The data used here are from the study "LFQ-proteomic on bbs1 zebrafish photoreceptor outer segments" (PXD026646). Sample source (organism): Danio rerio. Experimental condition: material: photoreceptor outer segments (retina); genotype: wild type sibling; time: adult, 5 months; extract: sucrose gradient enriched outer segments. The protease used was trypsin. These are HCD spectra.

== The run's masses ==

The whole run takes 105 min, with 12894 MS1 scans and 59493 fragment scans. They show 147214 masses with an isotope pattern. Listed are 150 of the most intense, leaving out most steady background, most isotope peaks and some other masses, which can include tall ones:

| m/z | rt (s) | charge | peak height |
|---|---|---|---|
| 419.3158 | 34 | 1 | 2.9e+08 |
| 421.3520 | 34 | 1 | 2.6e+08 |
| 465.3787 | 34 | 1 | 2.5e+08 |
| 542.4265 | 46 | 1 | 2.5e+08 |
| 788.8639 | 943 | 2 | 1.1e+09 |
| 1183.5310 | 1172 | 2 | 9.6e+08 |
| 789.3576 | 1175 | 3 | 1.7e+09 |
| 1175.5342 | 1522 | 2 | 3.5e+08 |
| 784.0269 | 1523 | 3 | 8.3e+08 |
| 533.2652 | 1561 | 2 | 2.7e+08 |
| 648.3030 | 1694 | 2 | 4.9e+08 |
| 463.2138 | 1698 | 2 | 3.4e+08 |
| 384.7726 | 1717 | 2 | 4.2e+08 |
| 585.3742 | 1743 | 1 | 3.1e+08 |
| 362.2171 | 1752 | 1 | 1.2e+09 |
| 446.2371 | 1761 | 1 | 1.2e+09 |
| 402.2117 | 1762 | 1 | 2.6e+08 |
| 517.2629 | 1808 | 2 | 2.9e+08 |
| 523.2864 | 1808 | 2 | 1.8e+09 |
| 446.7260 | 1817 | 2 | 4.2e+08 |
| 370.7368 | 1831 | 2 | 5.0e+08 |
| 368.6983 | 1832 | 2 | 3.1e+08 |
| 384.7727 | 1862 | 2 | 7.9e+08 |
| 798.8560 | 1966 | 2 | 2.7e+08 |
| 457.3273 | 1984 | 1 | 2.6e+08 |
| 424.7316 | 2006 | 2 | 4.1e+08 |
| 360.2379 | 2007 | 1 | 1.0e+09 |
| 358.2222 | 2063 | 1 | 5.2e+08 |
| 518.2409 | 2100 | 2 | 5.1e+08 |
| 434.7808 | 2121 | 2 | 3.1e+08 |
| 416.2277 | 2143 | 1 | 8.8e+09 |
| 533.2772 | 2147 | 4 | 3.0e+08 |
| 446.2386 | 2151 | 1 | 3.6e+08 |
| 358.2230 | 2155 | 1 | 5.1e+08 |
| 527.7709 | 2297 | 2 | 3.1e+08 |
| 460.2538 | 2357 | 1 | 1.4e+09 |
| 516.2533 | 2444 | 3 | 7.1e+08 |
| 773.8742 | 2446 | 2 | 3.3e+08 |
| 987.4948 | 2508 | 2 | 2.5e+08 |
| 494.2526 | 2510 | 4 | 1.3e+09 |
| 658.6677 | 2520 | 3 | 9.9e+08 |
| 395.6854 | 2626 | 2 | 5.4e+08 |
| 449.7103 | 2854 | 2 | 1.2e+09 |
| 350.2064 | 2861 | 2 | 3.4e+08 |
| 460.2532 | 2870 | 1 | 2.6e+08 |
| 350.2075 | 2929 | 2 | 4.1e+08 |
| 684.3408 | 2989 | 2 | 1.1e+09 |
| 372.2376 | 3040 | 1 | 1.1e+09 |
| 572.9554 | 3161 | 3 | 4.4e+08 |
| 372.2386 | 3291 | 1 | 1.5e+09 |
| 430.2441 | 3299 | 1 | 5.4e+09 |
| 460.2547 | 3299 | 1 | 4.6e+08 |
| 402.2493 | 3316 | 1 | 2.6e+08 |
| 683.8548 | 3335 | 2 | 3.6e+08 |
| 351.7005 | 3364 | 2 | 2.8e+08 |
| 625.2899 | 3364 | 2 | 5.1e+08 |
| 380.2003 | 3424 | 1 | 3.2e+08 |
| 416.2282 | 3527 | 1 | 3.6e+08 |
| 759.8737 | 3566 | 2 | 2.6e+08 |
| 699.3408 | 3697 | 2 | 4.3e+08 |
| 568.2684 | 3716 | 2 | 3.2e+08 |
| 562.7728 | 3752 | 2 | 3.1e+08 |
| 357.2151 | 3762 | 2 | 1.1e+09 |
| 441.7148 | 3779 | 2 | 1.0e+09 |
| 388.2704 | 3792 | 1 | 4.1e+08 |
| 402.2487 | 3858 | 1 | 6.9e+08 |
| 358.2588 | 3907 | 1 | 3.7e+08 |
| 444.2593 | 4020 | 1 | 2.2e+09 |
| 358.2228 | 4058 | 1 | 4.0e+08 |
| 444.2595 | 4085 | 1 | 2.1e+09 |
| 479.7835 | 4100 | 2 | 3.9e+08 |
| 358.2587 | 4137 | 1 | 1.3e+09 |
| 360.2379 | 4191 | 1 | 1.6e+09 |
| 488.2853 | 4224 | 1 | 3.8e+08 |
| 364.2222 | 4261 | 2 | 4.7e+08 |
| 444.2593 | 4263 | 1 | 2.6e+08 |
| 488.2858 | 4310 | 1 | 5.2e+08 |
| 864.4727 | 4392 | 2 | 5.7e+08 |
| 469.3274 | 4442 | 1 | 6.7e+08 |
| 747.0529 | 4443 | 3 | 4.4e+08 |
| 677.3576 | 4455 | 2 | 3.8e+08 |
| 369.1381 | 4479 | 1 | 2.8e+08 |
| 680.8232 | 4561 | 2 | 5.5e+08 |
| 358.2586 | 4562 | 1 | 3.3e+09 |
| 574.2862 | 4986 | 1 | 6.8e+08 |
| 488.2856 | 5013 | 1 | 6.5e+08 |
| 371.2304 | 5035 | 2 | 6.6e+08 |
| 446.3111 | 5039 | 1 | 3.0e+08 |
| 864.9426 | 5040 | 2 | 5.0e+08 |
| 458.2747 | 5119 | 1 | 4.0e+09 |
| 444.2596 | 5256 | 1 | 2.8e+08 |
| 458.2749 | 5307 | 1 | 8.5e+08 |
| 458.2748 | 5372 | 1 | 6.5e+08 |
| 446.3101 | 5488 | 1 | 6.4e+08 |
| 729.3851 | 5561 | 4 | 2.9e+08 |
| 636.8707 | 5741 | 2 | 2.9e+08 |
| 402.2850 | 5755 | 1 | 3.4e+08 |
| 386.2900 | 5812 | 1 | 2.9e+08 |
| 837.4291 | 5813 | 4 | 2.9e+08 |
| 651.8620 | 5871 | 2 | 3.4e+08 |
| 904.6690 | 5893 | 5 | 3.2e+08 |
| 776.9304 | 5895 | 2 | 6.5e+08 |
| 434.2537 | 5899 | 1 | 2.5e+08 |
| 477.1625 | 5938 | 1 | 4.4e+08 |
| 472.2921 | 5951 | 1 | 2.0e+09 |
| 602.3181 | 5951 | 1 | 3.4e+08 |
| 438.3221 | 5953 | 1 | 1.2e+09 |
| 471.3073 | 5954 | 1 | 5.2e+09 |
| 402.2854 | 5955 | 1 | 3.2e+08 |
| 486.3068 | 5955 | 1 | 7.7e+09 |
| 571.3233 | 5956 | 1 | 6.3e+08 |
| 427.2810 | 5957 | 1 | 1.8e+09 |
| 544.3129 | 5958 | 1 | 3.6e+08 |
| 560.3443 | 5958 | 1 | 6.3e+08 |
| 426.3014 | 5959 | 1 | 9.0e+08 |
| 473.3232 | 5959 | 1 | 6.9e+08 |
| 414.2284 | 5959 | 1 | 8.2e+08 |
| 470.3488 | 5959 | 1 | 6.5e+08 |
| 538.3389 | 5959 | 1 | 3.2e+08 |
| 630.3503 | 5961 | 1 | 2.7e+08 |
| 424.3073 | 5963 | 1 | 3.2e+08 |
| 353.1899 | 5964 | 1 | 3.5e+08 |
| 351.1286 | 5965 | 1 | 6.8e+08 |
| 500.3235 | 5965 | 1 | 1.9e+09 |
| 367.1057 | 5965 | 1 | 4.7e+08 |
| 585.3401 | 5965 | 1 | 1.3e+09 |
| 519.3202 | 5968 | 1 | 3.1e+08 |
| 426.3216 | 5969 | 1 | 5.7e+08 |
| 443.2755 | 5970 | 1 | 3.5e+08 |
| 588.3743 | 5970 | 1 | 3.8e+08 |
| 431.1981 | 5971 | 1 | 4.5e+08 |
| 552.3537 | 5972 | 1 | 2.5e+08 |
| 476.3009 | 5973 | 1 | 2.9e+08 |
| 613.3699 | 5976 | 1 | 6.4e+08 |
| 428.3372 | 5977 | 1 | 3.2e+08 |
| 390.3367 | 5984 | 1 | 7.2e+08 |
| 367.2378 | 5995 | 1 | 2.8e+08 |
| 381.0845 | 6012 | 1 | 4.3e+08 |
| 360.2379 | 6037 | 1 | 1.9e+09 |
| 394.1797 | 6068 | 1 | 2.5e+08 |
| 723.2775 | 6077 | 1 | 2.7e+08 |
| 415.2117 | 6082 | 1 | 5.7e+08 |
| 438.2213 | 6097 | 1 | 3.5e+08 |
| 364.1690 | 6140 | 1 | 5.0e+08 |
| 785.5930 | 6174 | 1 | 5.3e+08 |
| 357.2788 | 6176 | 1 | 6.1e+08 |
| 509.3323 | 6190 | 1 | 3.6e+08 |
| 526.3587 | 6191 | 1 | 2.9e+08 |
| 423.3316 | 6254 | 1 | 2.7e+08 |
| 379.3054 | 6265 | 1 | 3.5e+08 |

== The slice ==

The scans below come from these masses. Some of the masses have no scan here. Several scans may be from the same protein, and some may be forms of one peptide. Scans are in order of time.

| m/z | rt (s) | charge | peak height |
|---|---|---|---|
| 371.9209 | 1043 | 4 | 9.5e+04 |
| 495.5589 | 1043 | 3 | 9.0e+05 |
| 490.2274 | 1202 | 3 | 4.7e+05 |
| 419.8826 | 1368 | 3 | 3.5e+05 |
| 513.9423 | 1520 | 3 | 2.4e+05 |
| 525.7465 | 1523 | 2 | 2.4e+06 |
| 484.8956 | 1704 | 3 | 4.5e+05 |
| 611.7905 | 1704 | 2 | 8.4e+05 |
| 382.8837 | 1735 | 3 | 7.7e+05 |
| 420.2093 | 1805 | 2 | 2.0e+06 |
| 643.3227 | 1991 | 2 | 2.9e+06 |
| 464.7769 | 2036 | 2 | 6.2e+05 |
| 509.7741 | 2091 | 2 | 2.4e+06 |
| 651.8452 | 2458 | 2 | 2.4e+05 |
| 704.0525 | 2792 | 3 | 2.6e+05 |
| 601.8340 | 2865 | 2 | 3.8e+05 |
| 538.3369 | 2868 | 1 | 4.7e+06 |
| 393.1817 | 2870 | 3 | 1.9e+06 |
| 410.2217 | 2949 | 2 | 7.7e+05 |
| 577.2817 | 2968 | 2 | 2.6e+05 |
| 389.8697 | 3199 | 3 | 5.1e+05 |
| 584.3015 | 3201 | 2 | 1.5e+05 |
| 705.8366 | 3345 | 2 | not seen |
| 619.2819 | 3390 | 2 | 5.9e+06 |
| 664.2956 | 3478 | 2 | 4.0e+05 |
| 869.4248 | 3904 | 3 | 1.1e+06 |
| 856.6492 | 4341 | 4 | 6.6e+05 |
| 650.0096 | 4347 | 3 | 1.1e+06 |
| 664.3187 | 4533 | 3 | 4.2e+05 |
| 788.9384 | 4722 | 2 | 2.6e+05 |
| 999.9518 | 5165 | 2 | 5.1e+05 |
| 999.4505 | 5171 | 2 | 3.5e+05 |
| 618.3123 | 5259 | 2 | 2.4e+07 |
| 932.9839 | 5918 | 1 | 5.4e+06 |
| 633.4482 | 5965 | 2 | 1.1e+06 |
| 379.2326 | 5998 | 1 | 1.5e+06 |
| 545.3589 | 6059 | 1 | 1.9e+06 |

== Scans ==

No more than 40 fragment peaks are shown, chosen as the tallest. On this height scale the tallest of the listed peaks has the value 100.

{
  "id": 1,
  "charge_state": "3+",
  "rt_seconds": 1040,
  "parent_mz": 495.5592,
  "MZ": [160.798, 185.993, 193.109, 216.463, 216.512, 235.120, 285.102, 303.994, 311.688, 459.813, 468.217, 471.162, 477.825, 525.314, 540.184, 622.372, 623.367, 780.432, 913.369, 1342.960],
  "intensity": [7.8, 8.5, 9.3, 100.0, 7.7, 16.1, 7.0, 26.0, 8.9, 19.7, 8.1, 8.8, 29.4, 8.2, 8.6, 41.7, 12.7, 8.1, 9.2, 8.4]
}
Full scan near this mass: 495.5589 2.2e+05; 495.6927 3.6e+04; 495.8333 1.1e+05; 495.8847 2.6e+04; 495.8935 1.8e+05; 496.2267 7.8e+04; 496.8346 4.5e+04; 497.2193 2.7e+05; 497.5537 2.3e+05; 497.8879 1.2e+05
Annotation: [(525.31, "y4"), (622.37, "y5 +P"), (311.69, "y5++"), (780.43, "y7 +GT"), (285.10, "b2 +HM[+15.9949]"), (471.16, "b4 +AD"), (540.18, "b5-H2O")]
ID: HM[+15.9949]ADSM[+15.9949]GTPHLQK, probability 0.90
Protein: Dynamin-2 isoform X1 (dnm3b, A0AC58H7K5)

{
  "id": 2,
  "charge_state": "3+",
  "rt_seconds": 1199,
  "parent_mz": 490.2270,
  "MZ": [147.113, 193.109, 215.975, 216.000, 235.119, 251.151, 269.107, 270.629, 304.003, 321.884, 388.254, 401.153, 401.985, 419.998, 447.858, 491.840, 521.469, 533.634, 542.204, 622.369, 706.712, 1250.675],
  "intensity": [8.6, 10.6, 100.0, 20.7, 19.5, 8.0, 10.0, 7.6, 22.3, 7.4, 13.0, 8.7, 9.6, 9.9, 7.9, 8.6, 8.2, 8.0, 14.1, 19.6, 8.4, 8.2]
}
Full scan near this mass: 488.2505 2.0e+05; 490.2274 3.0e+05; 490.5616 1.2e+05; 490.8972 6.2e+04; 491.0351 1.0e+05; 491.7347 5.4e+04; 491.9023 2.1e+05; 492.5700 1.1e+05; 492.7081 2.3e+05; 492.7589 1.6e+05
Annotation: [(147.11, "y1 +K"), (388.25, "y3 +LQ"), (622.37, "y5 +PH"), (269.11, "b2 +HM"), (542.20, "b5 +ADS")]
ID: HMADSM[+15.9949]GTPHLQK, probability 0.90
Protein: Dynamin-2 isoform X1 (dnm3b, A0AC58H7K5)

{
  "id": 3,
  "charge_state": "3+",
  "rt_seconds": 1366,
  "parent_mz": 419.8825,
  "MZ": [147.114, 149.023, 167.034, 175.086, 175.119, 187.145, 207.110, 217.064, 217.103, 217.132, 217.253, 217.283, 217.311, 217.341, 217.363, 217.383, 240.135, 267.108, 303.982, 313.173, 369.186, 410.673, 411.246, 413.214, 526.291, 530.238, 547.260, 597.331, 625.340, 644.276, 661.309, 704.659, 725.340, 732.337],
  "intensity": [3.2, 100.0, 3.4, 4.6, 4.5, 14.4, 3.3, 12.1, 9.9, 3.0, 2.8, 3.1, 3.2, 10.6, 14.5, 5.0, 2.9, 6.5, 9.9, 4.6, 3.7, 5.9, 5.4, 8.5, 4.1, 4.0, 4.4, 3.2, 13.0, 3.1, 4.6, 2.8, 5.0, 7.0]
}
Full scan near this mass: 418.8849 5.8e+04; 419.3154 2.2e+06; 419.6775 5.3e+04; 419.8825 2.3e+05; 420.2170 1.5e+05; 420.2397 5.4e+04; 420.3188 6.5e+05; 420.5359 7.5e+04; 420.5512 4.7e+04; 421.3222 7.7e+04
Annotation: [(147.11, "y1 +K"), (413.21, "y3 +HE"), (207.11, "y3++"), (526.29, "y4 +L"), (597.33, "y5 +A"), (547.26, "b4"), (661.31, "b5 +N"), (732.34, "b6 +A"), (530.24, "b4-NH3"), (644.28, "b5-NH3")]
ID: QRFDNALHEK, probability 0.99
Protein: Receptor expression-enhancing protein 5 (reep5, Q6PBX9)

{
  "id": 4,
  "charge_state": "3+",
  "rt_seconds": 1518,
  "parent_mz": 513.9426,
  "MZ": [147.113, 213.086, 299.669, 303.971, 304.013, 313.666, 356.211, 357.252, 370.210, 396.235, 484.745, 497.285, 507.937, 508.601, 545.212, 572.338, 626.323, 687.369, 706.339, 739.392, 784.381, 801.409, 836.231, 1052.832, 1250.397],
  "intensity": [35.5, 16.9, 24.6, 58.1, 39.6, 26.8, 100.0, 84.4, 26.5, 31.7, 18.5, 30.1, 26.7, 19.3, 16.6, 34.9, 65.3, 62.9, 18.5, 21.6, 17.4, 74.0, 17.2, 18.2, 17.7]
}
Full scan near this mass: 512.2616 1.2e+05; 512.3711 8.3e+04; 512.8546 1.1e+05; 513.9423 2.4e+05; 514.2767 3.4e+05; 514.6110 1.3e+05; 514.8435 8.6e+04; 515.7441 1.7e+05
Annotation: [(147.11, "y1 +K"), (357.25, "y3 +PL"), (572.34, "y6 +GSA"), (687.37, "y7 +D"), (801.41, "y8 +N"), (497.29, "b4"), (626.32, "b5 +E"), (313.67, "b5++"), (370.21, "b6++ +I"), (484.75, "b8++ +ND"), (784.38, "y8-NH3"), (507.94, "precursor-H2O+++"), (213.09, "internal-PD")]
ID: RKPDEINDGSAPLK, probability 0.99
Protein: Basigin (bsg, A0A8M3AUM8)

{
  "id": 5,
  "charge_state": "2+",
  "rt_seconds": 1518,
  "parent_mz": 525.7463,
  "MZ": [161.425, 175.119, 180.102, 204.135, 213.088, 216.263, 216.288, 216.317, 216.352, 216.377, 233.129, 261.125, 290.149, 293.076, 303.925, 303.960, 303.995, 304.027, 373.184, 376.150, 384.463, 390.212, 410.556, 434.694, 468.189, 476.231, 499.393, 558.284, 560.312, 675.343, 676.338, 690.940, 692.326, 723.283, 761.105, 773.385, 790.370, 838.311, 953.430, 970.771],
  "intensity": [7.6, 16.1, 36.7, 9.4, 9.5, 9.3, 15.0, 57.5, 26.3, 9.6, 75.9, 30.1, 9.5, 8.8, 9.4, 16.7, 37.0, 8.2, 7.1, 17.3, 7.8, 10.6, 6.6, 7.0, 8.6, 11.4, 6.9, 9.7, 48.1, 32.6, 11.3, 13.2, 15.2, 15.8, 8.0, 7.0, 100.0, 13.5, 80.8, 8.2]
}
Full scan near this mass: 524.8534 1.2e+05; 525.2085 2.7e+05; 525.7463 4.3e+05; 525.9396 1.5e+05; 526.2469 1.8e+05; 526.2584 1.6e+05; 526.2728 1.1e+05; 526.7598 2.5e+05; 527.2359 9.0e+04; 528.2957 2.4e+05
Annotation: [(175.12, "y1 +R"), (390.21, "y3 +QS"), (560.31, "y5 +GL"), (675.34, "y6 +D"), (790.37, "y7 +D"), (953.43, "y8 +Y"), (261.13, "b2 +PY"), (376.15, "b3 +D"), (373.18, "y3-NH3"), (233.13, "a2")]
ID: PYDDGLQSR, probability 0.99
Protein: Sodium/potassium-transporting ATPase subunit beta (atp1b4, E7F9R1)

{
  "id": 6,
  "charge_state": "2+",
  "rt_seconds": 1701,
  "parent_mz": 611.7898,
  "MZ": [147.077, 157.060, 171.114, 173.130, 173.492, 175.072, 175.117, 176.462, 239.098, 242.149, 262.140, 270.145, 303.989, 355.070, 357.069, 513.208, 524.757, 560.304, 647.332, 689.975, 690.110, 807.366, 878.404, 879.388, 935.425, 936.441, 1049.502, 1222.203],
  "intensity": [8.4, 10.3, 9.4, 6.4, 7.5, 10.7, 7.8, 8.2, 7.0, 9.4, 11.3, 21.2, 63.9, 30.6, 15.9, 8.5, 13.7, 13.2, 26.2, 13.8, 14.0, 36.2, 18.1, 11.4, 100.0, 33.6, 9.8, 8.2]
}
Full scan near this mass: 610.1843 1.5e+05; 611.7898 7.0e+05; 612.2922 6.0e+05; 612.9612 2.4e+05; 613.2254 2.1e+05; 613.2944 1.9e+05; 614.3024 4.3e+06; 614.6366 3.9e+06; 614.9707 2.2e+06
Annotation: [(262.14, "y2 +DK"), (560.30, "y5 +GLQ"), (647.33, "y6 +S"), (807.37, "y7 +C[+57.0215]"), (878.40, "y8 +A"), (935.43, "y9 +G"), (524.76, "y10++ +L"), (175.07, "b2 +SS"), (157.06, "b2-H2O"), (270.15, "b3-H2O"), (147.08, "a2"), (171.11, "internal-LG"), (242.15, "internal-LQ")]
ID: SSLGAC[+57.0215]SGLQDK, probability 0.99
Protein: Sodium/potassium-transporting ATPase subunit beta (atp1b4, E7F9R1)

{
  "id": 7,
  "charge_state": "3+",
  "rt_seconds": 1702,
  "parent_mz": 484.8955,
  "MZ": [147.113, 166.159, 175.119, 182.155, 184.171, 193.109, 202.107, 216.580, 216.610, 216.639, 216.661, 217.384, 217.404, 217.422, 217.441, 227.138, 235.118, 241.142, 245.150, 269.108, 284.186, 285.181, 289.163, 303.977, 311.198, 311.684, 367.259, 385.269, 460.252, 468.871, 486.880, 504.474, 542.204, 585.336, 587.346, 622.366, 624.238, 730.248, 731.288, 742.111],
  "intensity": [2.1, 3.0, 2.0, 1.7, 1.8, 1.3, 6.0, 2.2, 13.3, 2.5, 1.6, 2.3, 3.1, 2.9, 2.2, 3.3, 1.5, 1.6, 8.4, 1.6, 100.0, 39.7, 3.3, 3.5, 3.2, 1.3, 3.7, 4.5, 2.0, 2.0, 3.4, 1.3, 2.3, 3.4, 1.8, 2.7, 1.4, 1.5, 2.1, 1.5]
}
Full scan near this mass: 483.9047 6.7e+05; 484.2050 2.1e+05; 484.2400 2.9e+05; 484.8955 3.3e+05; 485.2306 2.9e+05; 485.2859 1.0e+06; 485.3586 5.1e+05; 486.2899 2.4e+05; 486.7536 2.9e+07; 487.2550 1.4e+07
Relative to scan 2, this peptide measures about 15.99 Da lighter. The peaks in common include that scan's b2, b5, y1 and y5.
Annotation: [(147.11, "y1 +K"), (622.37, "y5"), (311.68, "y5++"), (269.11, "b2 +HM"), (542.20, "b5 +ADS")]
ID: HMADSMGTPHLQK, probability 0.90
Protein: Dynamin-2 isoform X1 (dnm3b, A0AC58H7K5)

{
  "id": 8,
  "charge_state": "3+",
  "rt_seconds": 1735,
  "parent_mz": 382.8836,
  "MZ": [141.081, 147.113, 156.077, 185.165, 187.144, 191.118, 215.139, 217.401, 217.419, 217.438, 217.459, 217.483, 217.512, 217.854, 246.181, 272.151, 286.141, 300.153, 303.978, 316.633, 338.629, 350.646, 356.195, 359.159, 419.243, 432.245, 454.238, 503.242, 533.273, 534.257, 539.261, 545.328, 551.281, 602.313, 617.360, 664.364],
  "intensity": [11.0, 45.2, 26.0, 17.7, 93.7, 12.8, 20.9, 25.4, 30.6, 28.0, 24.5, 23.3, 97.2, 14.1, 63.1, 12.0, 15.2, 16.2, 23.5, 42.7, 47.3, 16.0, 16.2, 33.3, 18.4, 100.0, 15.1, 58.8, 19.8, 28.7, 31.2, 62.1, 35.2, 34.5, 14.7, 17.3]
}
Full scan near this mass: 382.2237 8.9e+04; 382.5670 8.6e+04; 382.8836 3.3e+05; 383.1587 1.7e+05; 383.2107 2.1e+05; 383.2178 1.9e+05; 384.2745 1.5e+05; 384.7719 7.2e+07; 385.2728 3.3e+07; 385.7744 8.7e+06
Annotation: [(147.11, "y1 +K"), (246.18, "y2 +V"), (432.25, "y4 +GE"), (545.33, "y5 +L"), (503.24, "b5"), (602.31, "b6 +V"), (356.20, "b4-H2O"), (286.14, "internal-GEV"), (300.15, "internal-LGE")]
ID: KGSTEVLGEVK, probability 0.99
Protein: Sodium/potassium-transporting ATPase subunit beta (atp1b4, E7F9R1)

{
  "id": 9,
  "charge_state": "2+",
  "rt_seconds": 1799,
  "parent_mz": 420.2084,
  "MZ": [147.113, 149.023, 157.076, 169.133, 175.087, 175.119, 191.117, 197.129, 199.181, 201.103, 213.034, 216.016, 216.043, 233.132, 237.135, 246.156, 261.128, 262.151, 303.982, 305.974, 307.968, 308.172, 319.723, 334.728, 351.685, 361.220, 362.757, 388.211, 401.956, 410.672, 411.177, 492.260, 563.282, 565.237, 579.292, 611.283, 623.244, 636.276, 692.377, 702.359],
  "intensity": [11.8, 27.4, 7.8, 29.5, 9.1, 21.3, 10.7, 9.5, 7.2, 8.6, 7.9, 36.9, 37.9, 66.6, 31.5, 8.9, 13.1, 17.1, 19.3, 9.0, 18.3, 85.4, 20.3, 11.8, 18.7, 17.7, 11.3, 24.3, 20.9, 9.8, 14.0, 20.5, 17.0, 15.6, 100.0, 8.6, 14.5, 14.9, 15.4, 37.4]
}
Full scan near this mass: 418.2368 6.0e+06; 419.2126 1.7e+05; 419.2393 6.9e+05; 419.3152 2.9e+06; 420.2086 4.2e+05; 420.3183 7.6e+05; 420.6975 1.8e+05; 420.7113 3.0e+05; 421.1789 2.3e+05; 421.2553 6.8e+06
Annotation: [(175.12, "y1 +R"), (262.15, "y2 +S"), (361.22, "y3 +V"), (492.26, "y4 +M"), (579.29, "y5 +S"), (692.38, "y6 +L"), (261.13, "b2 +M[+15.9949]L"), (197.13, "b2-CH4SO"), (233.13, "a2"), (388.21, "precursor-CH4SO++")]
ID: M[+15.9949]LSMVSR, probability 0.99
Protein: Cytochrome c oxidase subunit NDUFA4 (ndufa4a, Q7ZTT8)

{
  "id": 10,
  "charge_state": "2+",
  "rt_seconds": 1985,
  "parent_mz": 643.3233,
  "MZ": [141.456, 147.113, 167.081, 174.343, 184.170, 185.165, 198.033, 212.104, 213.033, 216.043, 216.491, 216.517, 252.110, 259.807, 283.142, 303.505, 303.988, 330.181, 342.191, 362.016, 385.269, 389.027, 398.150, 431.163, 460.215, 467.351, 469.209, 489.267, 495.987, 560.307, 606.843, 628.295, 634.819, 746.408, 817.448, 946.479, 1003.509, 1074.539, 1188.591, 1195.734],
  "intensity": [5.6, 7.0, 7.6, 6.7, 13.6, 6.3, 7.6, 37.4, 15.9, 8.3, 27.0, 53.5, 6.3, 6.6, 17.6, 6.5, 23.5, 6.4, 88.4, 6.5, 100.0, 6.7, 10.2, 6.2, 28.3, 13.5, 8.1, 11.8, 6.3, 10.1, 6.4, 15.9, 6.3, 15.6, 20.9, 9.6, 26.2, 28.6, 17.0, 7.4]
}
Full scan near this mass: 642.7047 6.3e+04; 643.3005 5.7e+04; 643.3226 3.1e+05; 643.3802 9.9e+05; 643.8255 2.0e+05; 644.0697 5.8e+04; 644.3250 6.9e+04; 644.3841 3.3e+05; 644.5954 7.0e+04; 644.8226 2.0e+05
Annotation: [(147.11, "y1 +K"), (489.27, "y4 +NLD"), (560.31, "y5 +A"), (746.41, "y7 +SV"), (817.45, "y8 +A"), (946.48, "y9 +E"), (1003.51, "y10 +G"), (1074.54, "y11 +A"), (1188.59, "y12 +N"), (212.10, "b2 +PN"), (283.14, "b3 +A"), (469.21, "b5 +GE"), (634.82, "precursor-NH3++")]
ID: PNAGEASVANLDK, probability 0.99
Protein: Succinate dehydrogenase [ubiquinone] flavoprotein subunit, mitochondrial (sdha, Q7ZVF3)

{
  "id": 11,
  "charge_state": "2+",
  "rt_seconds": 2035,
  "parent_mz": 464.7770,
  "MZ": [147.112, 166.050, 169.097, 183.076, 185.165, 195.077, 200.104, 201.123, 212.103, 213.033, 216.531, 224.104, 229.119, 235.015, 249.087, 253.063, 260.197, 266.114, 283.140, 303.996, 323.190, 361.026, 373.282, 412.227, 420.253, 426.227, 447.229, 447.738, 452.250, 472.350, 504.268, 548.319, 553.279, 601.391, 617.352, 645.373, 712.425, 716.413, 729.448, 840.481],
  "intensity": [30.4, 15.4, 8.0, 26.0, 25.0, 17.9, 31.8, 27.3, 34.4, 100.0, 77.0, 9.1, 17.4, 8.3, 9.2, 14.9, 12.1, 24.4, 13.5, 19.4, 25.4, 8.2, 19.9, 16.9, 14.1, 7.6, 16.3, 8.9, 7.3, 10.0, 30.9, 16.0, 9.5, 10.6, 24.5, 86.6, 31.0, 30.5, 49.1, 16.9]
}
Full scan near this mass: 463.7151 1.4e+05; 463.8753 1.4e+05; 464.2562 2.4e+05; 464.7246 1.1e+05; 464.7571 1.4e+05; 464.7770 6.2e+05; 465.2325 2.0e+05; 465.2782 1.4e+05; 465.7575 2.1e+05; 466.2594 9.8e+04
Annotation: [(147.11, "y1 +K"), (260.20, "y2 +L"), (373.28, "y3 +L"), (472.35, "y4 +V"), (601.39, "y5 +E"), (729.45, "y6 +Q"), (200.10, "b2 +AQ"), (712.43, "y6-NH3"), (840.48, "y7-NH3"), (420.25, "y7-H2O++"), (183.08, "b2-NH3")]
ID: AQQEVLLK, probability 0.99
Protein: 26S proteasome non-ATPase regulatory subunit 2 (psmd2, Q6PHK7)

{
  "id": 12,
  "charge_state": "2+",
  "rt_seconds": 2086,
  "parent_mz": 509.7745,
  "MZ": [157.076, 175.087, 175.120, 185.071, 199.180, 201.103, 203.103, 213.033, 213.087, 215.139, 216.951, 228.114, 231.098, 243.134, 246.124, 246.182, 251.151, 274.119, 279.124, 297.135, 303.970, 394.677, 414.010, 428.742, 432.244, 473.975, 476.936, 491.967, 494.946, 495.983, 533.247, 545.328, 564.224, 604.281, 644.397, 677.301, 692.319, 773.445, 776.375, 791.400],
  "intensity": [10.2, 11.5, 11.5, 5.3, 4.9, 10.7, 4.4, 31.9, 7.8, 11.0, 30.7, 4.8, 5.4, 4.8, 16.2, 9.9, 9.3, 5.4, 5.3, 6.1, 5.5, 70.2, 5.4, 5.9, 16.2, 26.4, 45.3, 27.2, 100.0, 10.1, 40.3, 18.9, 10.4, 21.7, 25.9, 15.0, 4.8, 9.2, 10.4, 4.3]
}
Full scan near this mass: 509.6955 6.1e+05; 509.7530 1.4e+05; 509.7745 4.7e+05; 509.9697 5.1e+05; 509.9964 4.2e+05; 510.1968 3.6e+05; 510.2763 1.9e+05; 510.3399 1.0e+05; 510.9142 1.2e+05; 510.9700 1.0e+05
Compared with scan 8, the neutral mass is about 128.09 Da lighter. Shared peaks include that scan's y2, y4 and y5.
Annotation: [(246.18, "y2 +VK"), (432.24, "y4 +GE"), (545.33, "y5 +L"), (644.40, "y6 +V"), (773.45, "y7 +E"), (428.74, "y8-H2O++")]
ID: GSTEVLGEVK, probability 0.90
Protein: Sodium/potassium-transporting ATPase subunit beta (atp1b4, E7F9R1)

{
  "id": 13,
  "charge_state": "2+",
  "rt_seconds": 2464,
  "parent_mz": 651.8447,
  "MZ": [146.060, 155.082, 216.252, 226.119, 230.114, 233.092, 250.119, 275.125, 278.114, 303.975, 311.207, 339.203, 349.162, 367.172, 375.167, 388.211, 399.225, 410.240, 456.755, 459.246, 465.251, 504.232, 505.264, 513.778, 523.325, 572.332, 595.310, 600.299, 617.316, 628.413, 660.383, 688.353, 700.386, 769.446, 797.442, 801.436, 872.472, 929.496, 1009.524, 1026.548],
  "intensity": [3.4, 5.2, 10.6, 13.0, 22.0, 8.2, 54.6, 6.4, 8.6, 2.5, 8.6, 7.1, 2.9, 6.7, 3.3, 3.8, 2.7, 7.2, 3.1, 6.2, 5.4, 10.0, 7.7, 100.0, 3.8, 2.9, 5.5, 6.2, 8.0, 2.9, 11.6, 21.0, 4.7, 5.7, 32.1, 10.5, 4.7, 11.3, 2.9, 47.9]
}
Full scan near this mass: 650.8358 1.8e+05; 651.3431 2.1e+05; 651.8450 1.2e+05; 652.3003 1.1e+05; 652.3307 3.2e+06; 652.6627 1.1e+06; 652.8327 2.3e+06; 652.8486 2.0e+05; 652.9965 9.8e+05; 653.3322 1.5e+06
Annotation: [(628.41, "y5")]
ID: SSAGNQELQVIR isolated at M+1, probability 0.55
Protein: Dynamin-2 isoform X1 (dnm3b, A0AC58H7K5), if the peptide is right

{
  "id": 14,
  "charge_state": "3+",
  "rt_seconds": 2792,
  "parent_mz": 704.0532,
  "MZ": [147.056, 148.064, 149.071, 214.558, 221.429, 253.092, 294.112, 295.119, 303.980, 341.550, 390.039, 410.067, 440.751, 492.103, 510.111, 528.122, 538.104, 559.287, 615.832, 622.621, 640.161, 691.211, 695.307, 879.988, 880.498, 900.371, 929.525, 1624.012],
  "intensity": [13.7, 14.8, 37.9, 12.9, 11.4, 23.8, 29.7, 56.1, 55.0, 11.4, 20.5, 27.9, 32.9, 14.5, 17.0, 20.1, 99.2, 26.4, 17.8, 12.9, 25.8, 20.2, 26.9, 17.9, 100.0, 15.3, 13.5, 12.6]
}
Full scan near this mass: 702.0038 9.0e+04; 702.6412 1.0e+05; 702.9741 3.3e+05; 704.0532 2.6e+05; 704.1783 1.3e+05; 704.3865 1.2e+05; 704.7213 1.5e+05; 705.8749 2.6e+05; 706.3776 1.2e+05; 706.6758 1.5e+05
Annotation: [(880.50, "y8"), (440.75, "y8++"), (879.99, "y15++"), (929.53, "y16++ +V"), (253.09, "b2 +DH"), (559.29, "b9++"), (615.83, "b10++ +L")]
ID: DHVHLQLHHLPPQQLAAR, probability 0.60
Protein: Succinate dehydrogenase [ubiquinone] flavoprotein subunit, mitochondrial (sdha, Q7ZVF3), if the peptide is right

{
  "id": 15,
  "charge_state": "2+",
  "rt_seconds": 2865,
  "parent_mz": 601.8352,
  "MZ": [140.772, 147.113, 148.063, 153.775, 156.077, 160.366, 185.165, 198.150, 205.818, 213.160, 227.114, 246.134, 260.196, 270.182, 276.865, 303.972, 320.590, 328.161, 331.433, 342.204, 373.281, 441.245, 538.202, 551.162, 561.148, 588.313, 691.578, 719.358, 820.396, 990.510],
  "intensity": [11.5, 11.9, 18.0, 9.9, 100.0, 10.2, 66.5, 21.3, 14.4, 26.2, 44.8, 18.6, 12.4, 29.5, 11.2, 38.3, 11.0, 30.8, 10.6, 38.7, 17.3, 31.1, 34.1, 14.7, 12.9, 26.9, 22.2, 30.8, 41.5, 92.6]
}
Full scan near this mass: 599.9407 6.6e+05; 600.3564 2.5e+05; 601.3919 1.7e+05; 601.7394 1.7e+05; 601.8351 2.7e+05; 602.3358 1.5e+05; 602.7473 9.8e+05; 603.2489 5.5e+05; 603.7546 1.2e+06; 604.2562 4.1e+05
Annotation: [(147.11, "y1 +K"), (719.36, "y7"), (990.51, "y10 +GLT"), (213.16, "b2 +LV"), (270.18, "b3 +G"), (185.17, "a2")]
ID: LVGLTGSAEEVK, probability 0.90
Protein: Protein SCO2 homolog, mitochondrial (sco2, Q5RH02)

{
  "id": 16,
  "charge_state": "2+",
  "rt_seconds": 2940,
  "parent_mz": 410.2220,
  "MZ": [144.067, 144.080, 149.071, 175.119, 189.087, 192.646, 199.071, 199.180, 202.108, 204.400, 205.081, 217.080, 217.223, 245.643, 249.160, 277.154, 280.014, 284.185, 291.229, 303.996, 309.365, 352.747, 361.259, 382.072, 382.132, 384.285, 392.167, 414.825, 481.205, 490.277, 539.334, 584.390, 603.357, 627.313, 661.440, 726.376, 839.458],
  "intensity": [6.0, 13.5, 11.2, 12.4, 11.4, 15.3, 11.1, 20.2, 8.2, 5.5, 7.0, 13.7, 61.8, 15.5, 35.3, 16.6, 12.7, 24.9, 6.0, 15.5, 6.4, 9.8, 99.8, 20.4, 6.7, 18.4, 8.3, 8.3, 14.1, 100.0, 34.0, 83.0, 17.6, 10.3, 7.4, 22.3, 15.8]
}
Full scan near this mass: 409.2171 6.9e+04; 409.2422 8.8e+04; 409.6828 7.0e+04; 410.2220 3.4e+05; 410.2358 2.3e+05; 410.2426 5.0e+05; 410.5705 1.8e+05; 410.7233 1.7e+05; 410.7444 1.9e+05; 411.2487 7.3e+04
Annotation: [(175.12, "y1 +R"), (490.28, "y4 +PAF"), (245.64, "y4++"), (603.36, "y5 +L"), (217.08, "b2 +DT"), (199.07, "b2-H2O"), (627.31, "b6-H2O"), (189.09, "a2")]
ID: DTLPAFR, probability 0.80
Protein: Dynamin-2 isoform X1 (dnm3b, A0AC58H7K5), if the peptide is right

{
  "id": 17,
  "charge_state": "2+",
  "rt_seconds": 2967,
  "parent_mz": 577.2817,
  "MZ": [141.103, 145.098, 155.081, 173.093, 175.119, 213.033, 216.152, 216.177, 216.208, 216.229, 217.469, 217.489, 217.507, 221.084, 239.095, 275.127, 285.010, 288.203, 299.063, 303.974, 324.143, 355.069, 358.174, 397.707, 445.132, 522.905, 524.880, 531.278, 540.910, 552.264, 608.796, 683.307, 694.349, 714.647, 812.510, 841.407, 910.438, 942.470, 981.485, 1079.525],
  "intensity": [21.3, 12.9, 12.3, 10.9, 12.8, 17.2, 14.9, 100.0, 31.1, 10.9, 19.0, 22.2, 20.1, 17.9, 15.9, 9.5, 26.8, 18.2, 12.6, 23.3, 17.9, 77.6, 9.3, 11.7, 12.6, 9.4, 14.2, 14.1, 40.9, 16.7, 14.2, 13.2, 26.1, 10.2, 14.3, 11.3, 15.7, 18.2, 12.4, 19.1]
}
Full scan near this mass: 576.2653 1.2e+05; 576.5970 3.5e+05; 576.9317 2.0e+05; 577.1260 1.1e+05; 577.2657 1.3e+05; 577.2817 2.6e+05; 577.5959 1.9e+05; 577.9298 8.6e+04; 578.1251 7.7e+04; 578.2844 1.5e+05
Annotation: [(552.26, "y4"), (683.31, "y5 +M"), (910.44, "y7 +NI"), (981.49, "y8 +A"), (173.09, "b2 +AT"), (358.17, "b4 +AN"), (155.08, "b2-H2O"), (145.10, "a2")]
ID: ATANIMFEEK, probability 0.90
Protein: Receptor expression-enhancing protein 5 (reep5, Q6PBX9)

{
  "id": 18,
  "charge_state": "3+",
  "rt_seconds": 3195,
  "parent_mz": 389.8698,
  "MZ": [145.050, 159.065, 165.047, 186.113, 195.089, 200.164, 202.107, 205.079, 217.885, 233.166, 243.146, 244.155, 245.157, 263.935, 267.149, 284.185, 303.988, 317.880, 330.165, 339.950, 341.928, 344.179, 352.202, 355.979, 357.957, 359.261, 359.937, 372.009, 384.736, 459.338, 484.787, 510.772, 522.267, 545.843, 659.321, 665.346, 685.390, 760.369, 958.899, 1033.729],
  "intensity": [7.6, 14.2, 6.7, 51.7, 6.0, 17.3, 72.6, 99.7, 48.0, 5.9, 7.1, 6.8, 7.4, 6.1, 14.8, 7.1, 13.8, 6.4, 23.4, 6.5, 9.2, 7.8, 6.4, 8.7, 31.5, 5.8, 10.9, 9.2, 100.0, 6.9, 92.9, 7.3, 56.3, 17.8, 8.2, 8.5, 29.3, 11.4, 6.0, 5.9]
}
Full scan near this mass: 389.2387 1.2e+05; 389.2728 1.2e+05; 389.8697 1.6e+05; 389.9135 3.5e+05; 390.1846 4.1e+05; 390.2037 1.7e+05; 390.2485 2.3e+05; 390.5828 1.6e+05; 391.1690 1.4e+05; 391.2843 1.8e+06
Annotation: [(522.27, "y4"), (659.32, "y5 +H"), (330.17, "y5++"), (760.37, "y6 +T"), (510.77, "y8++ +FL"), (267.15, "a2")]
ID: FFLTHPSYR, probability 0.90
Protein: Dynamin-2 isoform X1 (dnm3b, A0AC58H7K5)

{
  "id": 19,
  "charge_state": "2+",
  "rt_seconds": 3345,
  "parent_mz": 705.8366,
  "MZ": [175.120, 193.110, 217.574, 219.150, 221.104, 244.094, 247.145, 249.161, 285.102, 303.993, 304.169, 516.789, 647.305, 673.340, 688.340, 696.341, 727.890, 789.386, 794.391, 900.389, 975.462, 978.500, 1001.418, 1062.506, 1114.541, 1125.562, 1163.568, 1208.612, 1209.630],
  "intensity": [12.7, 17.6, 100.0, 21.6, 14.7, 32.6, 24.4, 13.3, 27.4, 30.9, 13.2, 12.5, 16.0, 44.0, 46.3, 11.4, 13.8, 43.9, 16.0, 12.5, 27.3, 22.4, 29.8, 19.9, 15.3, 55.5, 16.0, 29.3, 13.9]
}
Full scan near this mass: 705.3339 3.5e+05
Annotation: [(175.12, "y1 +R"), (647.31, "y5"), (794.39, "y6 +F"), (978.50, "y8 +AI"), (1125.56, "y9 +F"), (285.10, "b2 +HM[+15.9949]"), (1208.61, "y10-CH4SO"), (221.10, "b2-CH4SO"), (673.34, "precursor-CH4SO++"), (696.34, "precursor-H2O++")]
ID: HM[+15.9949]FAIFNTEQR isolated at M+1, probability 0.99
Protein: Dynamin-2 isoform X1 (dnm3b, A0AC58H7K5)

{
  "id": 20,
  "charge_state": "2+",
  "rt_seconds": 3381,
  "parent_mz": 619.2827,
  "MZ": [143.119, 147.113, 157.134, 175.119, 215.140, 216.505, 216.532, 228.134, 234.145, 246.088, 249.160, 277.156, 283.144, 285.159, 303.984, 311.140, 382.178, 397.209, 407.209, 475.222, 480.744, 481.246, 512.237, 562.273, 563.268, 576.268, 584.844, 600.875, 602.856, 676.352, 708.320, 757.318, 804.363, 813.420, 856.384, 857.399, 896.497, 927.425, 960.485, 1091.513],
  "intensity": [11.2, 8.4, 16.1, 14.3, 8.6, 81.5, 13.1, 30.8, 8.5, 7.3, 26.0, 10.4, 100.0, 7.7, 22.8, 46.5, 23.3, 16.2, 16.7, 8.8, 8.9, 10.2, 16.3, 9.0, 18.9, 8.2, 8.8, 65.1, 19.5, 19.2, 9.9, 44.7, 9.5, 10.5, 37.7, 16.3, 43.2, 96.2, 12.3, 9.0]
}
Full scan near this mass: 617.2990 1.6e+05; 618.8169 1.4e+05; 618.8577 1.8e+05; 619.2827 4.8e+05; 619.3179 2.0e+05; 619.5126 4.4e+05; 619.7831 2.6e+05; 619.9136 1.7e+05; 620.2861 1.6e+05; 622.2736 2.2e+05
Annotation: [(147.11, "y1 +K"), (234.15, "y2 +S"), (397.21, "y3 +Y"), (512.24, "y4 +D"), (757.32, "y6 +NM"), (856.38, "y7 +V"), (927.43, "y8 +A"), (311.14, "b2 +FY"), (382.18, "b3 +A"), (481.25, "b4 +V"), (708.32, "b6-H2O"), (283.14, "a2")]
ID: FYAVNMDYSK, probability 0.99
Protein: Cytochrome c oxidase subunit NDUFA4 (ndufa4a, Q7ZTT8)

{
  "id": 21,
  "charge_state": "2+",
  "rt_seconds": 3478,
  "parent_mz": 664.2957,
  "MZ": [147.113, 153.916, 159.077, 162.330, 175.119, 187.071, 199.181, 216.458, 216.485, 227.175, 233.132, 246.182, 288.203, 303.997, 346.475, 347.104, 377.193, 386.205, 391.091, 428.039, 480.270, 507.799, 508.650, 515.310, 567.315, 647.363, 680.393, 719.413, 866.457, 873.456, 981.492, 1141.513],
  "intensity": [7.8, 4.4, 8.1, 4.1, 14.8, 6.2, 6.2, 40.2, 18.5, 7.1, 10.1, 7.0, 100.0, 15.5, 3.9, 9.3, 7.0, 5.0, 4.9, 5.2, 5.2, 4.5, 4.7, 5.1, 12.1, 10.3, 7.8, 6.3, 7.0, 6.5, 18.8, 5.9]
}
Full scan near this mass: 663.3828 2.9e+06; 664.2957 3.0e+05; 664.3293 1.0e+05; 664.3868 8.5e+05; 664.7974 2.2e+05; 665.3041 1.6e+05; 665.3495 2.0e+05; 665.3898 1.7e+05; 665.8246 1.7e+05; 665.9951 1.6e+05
Annotation: [(147.11, "y1 +K"), (246.18, "y2 +V"), (567.32, "y5 +SAY"), (680.39, "y6 +L"), (866.46, "y8 +DA"), (981.49, "y9 +D"), (1141.51, "y10 +C[+57.0215]"), (187.07, "b2 +DA"), (347.10, "b3 +C[+57.0215]"), (159.08, "a2"), (391.09, "internal-C[+57.0215]DD")]
ID: DAC[+57.0215]DDALSAYVK, probability 0.99
Protein: F-actin-capping protein subunit alpha (capza1b, Q6ZM50)

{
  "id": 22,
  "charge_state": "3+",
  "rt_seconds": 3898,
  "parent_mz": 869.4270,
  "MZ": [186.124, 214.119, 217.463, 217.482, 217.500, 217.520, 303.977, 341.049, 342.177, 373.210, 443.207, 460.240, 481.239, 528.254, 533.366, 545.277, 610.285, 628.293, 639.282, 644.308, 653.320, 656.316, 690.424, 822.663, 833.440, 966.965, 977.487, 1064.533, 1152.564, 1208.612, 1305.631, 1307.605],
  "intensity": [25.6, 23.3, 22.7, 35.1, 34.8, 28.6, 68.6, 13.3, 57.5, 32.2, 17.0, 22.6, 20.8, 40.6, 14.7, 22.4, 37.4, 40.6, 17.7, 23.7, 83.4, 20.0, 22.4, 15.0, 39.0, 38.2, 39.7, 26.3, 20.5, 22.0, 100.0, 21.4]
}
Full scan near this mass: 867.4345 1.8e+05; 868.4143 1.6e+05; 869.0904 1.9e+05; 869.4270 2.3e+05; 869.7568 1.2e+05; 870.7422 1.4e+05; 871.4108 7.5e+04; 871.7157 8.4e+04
Annotation: -
ID: unknown

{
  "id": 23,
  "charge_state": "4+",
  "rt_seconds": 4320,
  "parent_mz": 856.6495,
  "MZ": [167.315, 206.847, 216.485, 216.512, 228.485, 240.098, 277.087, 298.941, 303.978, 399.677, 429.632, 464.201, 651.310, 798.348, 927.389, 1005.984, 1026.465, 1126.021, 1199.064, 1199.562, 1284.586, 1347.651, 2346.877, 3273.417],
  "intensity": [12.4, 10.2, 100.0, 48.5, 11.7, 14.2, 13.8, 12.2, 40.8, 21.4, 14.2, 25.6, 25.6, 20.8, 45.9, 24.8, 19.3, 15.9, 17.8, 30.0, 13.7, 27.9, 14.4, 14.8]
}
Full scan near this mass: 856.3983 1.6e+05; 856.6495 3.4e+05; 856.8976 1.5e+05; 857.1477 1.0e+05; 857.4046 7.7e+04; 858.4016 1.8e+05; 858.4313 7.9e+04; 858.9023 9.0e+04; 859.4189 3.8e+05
Annotation: [(1347.65, "y11"), (1005.98, "y17++"), (1199.06, "y20++ +EQE"), (651.31, "b6"), (798.35, "b7 +M[+15.9949]"), (399.68, "b7++"), (927.39, "b8 +E"), (464.20, "b8++"), (1026.47, "b9 +V"), (1126.02, "y19-NH3++"), (1199.56, "b21-NH3++"), (277.09, "internal-M[+15.9949]E")]
ID: HELAEAM[+15.9949]EVEQEGLVEHQPLEQDDLNFEK isolated at M+1, probability 0.60
Protein: Sodium/potassium-transporting ATPase subunit beta (atp1b4, E7F9R1), if the peptide is right

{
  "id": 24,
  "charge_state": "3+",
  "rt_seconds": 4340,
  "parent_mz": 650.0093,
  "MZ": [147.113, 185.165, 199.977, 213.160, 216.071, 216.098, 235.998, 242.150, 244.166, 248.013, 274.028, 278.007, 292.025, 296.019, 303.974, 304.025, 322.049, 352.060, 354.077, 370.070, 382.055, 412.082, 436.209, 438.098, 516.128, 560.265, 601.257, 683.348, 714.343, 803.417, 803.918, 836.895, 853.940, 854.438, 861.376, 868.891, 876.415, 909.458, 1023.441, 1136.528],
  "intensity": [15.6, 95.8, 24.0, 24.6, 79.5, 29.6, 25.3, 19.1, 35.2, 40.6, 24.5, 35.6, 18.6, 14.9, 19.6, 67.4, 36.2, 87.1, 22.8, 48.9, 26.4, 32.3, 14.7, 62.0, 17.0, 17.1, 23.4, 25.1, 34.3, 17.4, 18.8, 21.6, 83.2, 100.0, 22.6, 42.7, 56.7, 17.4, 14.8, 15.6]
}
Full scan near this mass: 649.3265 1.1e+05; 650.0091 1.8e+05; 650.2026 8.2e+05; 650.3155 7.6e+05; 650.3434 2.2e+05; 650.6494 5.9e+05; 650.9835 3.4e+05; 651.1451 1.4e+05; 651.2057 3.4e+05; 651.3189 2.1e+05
Annotation: [(803.42, "y13++"), (853.94, "y14++ +T"), (242.15, "b2 +LQ"), (909.46, "y15-NH3++"), (803.92, "y13++ 13C"), (854.44, "y14++ 13C")]
ID: LQTQLLALDREAEEYR, probability 0.60
Protein: Dynamin-2 isoform X1 (dnm3b, A0AC58H7K5), if the peptide is right
Further peaks fit a co-eluting peptide: VLGFC[+57.0215]HVLM[+15.9949]PEDQYPK/3 at m/z 650.31, with y1 147.11, b2 213.16, y2 244.17, b6 714.34, y7 876.42, y8 1023.44, y9 1136.53

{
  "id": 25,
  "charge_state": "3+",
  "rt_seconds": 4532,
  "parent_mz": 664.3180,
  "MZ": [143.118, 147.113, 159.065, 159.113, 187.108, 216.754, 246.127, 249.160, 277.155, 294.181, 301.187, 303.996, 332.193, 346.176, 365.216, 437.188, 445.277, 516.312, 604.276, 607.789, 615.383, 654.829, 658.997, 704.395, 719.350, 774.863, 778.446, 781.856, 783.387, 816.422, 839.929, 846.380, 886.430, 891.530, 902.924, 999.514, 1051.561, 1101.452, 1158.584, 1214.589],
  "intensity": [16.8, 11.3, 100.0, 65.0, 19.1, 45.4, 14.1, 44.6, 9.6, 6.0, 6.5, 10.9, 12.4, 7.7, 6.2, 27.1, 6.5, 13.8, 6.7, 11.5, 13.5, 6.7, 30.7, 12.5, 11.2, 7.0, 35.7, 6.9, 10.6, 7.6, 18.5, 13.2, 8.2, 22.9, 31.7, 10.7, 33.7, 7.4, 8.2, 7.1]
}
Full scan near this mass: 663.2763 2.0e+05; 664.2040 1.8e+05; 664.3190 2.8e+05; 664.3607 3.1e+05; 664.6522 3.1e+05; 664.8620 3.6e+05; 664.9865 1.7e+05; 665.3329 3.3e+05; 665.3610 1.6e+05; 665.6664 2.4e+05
Annotation: [(147.11, "y1 +K"), (294.18, "y2 +F"), (365.22, "y3 +A"), (704.40, "y6 +PIE"), (607.79, "y10++"), (781.86, "y13++ +NYA"), (846.38, "y14++ +E"), (902.92, "y15++ +L"), (187.11, "b2 +SV"), (277.16, "y2-NH3"), (159.11, "a2")]
ID: SVLENYAHEEDPIEAFK, probability 0.99
Protein: Mitochondrial import inner membrane translocase subunit TIM50 (timm50, Q6NWD4)

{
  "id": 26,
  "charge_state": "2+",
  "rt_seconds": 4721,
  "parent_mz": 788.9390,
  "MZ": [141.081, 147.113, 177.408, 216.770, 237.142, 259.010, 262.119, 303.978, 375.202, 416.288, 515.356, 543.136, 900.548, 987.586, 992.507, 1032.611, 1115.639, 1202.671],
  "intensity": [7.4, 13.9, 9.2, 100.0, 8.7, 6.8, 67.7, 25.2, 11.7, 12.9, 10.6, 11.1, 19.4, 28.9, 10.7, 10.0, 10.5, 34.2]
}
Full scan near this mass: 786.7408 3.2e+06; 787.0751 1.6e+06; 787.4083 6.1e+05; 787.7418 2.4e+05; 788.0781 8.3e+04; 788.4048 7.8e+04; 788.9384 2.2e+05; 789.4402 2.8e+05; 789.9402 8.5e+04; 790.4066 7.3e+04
Annotation: [(147.11, "y1 +K"), (416.29, "y4 +GVL"), (515.36, "y5 +V"), (900.55, "y9"), (987.59, "y10 +S"), (1115.64, "y11 +Q"), (1202.67, "y12 +S"), (262.12, "b2 +FN"), (375.20, "b3 +I")]
ID: FNISQSSAQVVGVLK, probability 0.99
Protein: F-actin-capping protein subunit alpha (capza1b, Q6ZM50)

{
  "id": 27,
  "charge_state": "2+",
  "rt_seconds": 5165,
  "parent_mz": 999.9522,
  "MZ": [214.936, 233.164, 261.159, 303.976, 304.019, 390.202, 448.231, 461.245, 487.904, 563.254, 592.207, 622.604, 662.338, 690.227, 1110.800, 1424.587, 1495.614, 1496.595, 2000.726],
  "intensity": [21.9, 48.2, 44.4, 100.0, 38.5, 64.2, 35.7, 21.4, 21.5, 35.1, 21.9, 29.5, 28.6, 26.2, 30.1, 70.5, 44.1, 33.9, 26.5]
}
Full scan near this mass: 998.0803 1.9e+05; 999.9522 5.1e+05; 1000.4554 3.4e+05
Annotation: [(448.23, "y3 +SWR"), (563.25, "y4 +D"), (662.34, "y5 +V"), (1424.59, "y11"), (1495.61, "y12 +A"), (261.16, "b2 +FL"), (390.20, "b3 +E"), (233.16, "a2")]
ID: FLELAC[+57.0215]DTQEEVDSWR isolated at M+1, probability 0.90
Protein: Dynamin-2 isoform X1 (dnm3b, A0AC58H7K5)

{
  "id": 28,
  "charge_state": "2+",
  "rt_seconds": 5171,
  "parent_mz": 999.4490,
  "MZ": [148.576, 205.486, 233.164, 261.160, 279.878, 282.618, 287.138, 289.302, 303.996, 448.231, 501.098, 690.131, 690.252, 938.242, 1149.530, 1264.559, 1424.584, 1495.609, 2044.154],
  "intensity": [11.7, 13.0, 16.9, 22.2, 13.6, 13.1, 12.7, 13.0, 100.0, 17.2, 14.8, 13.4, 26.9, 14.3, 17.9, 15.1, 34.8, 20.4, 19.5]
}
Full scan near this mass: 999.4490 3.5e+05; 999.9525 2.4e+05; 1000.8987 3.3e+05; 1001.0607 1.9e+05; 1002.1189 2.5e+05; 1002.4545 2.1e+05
Annotation: [(448.23, "y3 +SWR"), (1149.53, "y9"), (1264.56, "y10 +D"), (1424.58, "y11 +C[+57.0215]"), (1495.61, "y12 +A"), (261.16, "b2 +FL"), (233.16, "a2")]
ID: FLELAC[+57.0215]DTQEEVDSWR, probability 0.90
Protein: Dynamin-2 isoform X1 (dnm3b, A0AC58H7K5)

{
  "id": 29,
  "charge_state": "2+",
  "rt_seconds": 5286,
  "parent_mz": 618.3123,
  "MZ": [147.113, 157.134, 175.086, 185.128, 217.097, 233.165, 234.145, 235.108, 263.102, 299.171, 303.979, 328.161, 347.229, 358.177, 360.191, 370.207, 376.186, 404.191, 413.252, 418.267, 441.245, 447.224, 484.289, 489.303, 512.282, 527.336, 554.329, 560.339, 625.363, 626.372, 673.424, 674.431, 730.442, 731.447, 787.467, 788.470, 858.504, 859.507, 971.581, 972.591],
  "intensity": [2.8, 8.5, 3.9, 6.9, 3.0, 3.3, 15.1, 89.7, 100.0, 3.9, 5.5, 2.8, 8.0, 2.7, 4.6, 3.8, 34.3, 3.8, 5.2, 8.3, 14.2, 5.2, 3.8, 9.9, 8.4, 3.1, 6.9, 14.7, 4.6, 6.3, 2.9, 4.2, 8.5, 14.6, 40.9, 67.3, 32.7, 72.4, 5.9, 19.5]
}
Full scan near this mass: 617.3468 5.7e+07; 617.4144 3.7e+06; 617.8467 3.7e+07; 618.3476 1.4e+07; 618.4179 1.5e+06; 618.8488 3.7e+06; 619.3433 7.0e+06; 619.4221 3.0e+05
Annotation: -
ID: unknown
Seems to contain ions of: DFLAGGIAAAISK/2 at m/z 617.35, with y1 147.11, y2 234.15, b2 263.10, y3 347.23, b3 376.19, y4 418.27, b4 447.22, y5 489.30, y6 560.34, y7 673.42, y8 730.44, y9 787.47, y10 858.50

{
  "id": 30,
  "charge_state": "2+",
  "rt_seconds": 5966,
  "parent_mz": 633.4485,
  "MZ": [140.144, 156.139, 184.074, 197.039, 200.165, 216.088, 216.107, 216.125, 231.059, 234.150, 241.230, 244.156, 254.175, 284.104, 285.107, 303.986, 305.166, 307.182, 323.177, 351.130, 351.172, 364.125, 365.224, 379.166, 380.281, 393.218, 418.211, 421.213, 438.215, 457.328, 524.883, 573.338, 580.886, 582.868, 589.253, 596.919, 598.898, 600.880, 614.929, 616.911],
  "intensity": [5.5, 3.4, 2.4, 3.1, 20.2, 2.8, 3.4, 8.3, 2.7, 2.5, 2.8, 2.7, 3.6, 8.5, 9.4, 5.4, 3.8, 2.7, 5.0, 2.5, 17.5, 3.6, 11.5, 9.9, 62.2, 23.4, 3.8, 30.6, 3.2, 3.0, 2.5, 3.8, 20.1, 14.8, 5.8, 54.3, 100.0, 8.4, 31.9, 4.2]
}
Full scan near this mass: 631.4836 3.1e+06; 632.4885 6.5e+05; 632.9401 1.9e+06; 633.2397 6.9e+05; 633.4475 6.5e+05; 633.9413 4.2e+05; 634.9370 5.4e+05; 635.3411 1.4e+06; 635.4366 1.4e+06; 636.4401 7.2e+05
Annotation: -
ID: unassigned

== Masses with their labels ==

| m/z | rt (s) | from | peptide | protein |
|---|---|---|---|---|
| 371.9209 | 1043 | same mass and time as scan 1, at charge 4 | HM[+15.9949]ADSM[+15.9949]GTPHLQK | dnm3b |
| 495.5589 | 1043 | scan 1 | HM[+15.9949]ADSM[+15.9949]GTPHLQK | dnm3b |
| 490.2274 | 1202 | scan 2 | HMADSM[+15.9949]GTPHLQK | dnm3b |
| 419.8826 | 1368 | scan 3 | QRFDNALHEK | reep5 |
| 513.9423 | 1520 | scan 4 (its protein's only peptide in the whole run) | RKPDEINDGSAPLK | bsg (rests on one peptide) |
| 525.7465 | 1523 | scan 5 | PYDDGLQSR | atp1b4 |
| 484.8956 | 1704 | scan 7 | HMADSMGTPHLQK | dnm3b |
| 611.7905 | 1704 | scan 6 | SSLGAC[+57.0215]SGLQDK | atp1b4 |
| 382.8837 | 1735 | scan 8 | KGSTEVLGEVK | atp1b4 |
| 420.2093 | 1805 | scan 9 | M[+15.9949]LSMVSR | ndufa4a |
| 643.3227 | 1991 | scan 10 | PNAGEASVANLDK | sdha |
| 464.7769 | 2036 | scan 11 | AQQEVLLK | psmd2 |
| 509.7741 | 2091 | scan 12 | GSTEVLGEVK | atp1b4 |
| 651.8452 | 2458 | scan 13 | SSAGNQELQVIR isolated at M+1 (uncertain) | dnm3b, if the peptide is right |
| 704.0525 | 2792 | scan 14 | DHVHLQLHHLPPQQLAAR (uncertain) | sdha, if the peptide is right |
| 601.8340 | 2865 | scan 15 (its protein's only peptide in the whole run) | LVGLTGSAEEVK | sco2 (rests on one peptide) |
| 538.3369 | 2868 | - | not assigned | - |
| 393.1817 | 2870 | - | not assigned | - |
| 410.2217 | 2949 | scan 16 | DTLPAFR (uncertain) | dnm3b, if the peptide is right |
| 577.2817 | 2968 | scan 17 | ATANIMFEEK | reep5 |
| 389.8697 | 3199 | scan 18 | FFLTHPSYR | dnm3b |
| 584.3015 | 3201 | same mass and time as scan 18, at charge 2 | FFLTHPSYR | dnm3b |
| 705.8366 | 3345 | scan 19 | HM[+15.9949]FAIFNTEQR isolated at M+1 | dnm3b |
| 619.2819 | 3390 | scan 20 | FYAVNMDYSK | ndufa4a |
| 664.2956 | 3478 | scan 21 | DAC[+57.0215]DDALSAYVK | capza1b |
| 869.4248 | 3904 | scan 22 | not assigned | - |
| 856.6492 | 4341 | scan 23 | HELAEAM[+15.9949]EVEQEGLVEHQPLEQDDLNFEK isolated at M+1 (uncertain) | atp1b4, if the peptide is right |
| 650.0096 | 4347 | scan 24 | LQTQLLALDREAEEYR (uncertain) | dnm3b, if the peptide is right |
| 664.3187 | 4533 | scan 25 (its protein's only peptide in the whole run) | SVLENYAHEEDPIEAFK | timm50 (rests on one peptide) |
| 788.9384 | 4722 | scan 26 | FNISQSSAQVVGVLK | capza1b |
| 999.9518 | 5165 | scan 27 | FLELAC[+57.0215]DTQEEVDSWR isolated at M+1 | dnm3b |
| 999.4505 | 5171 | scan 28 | FLELAC[+57.0215]DTQEEVDSWR | dnm3b |
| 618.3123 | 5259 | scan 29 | not assigned | - |
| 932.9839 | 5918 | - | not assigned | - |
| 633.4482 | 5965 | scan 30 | not assigned | - |
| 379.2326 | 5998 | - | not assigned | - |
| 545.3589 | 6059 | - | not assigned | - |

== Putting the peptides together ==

- Scans 1, 2, 7, 18, 19, 27 and 28: 4 peptides of Dynamin-2 isoform X1 (dnm3b, A0AC58H7K5). These scans cover residues 258-279, 583-593 and 601-616 of its 836 residues. Scans 13, 16 and 24 may belong here too.
- Scans 3 and 17: 2 peptides of Receptor expression-enhancing protein 5 (reep5, Q6PBX9). These scans cover residues 7-16 and 177-186 of its 189 residues.
- Scans 5, 6, 8 and 12: 4 peptides of Sodium/potassium-transporting ATPase subunit beta (atp1b4, E7F9R1). These scans cover residues 178-186, 216-227 and 264-274 of its 347 residues. Scan 23 may belong here too.
- Scans 9 and 20: 2 peptides of Cytochrome c oxidase subunit NDUFA4 (ndufa4a, Q7ZTT8). These scans cover residues 1-7 and 65-74 of its 82 residues.
- Scans 21 and 26: 2 peptides of F-actin-capping protein subunit alpha (capza1b, Q6ZM50). These scans cover residues 122-133 and 179-193 of its 286 residues.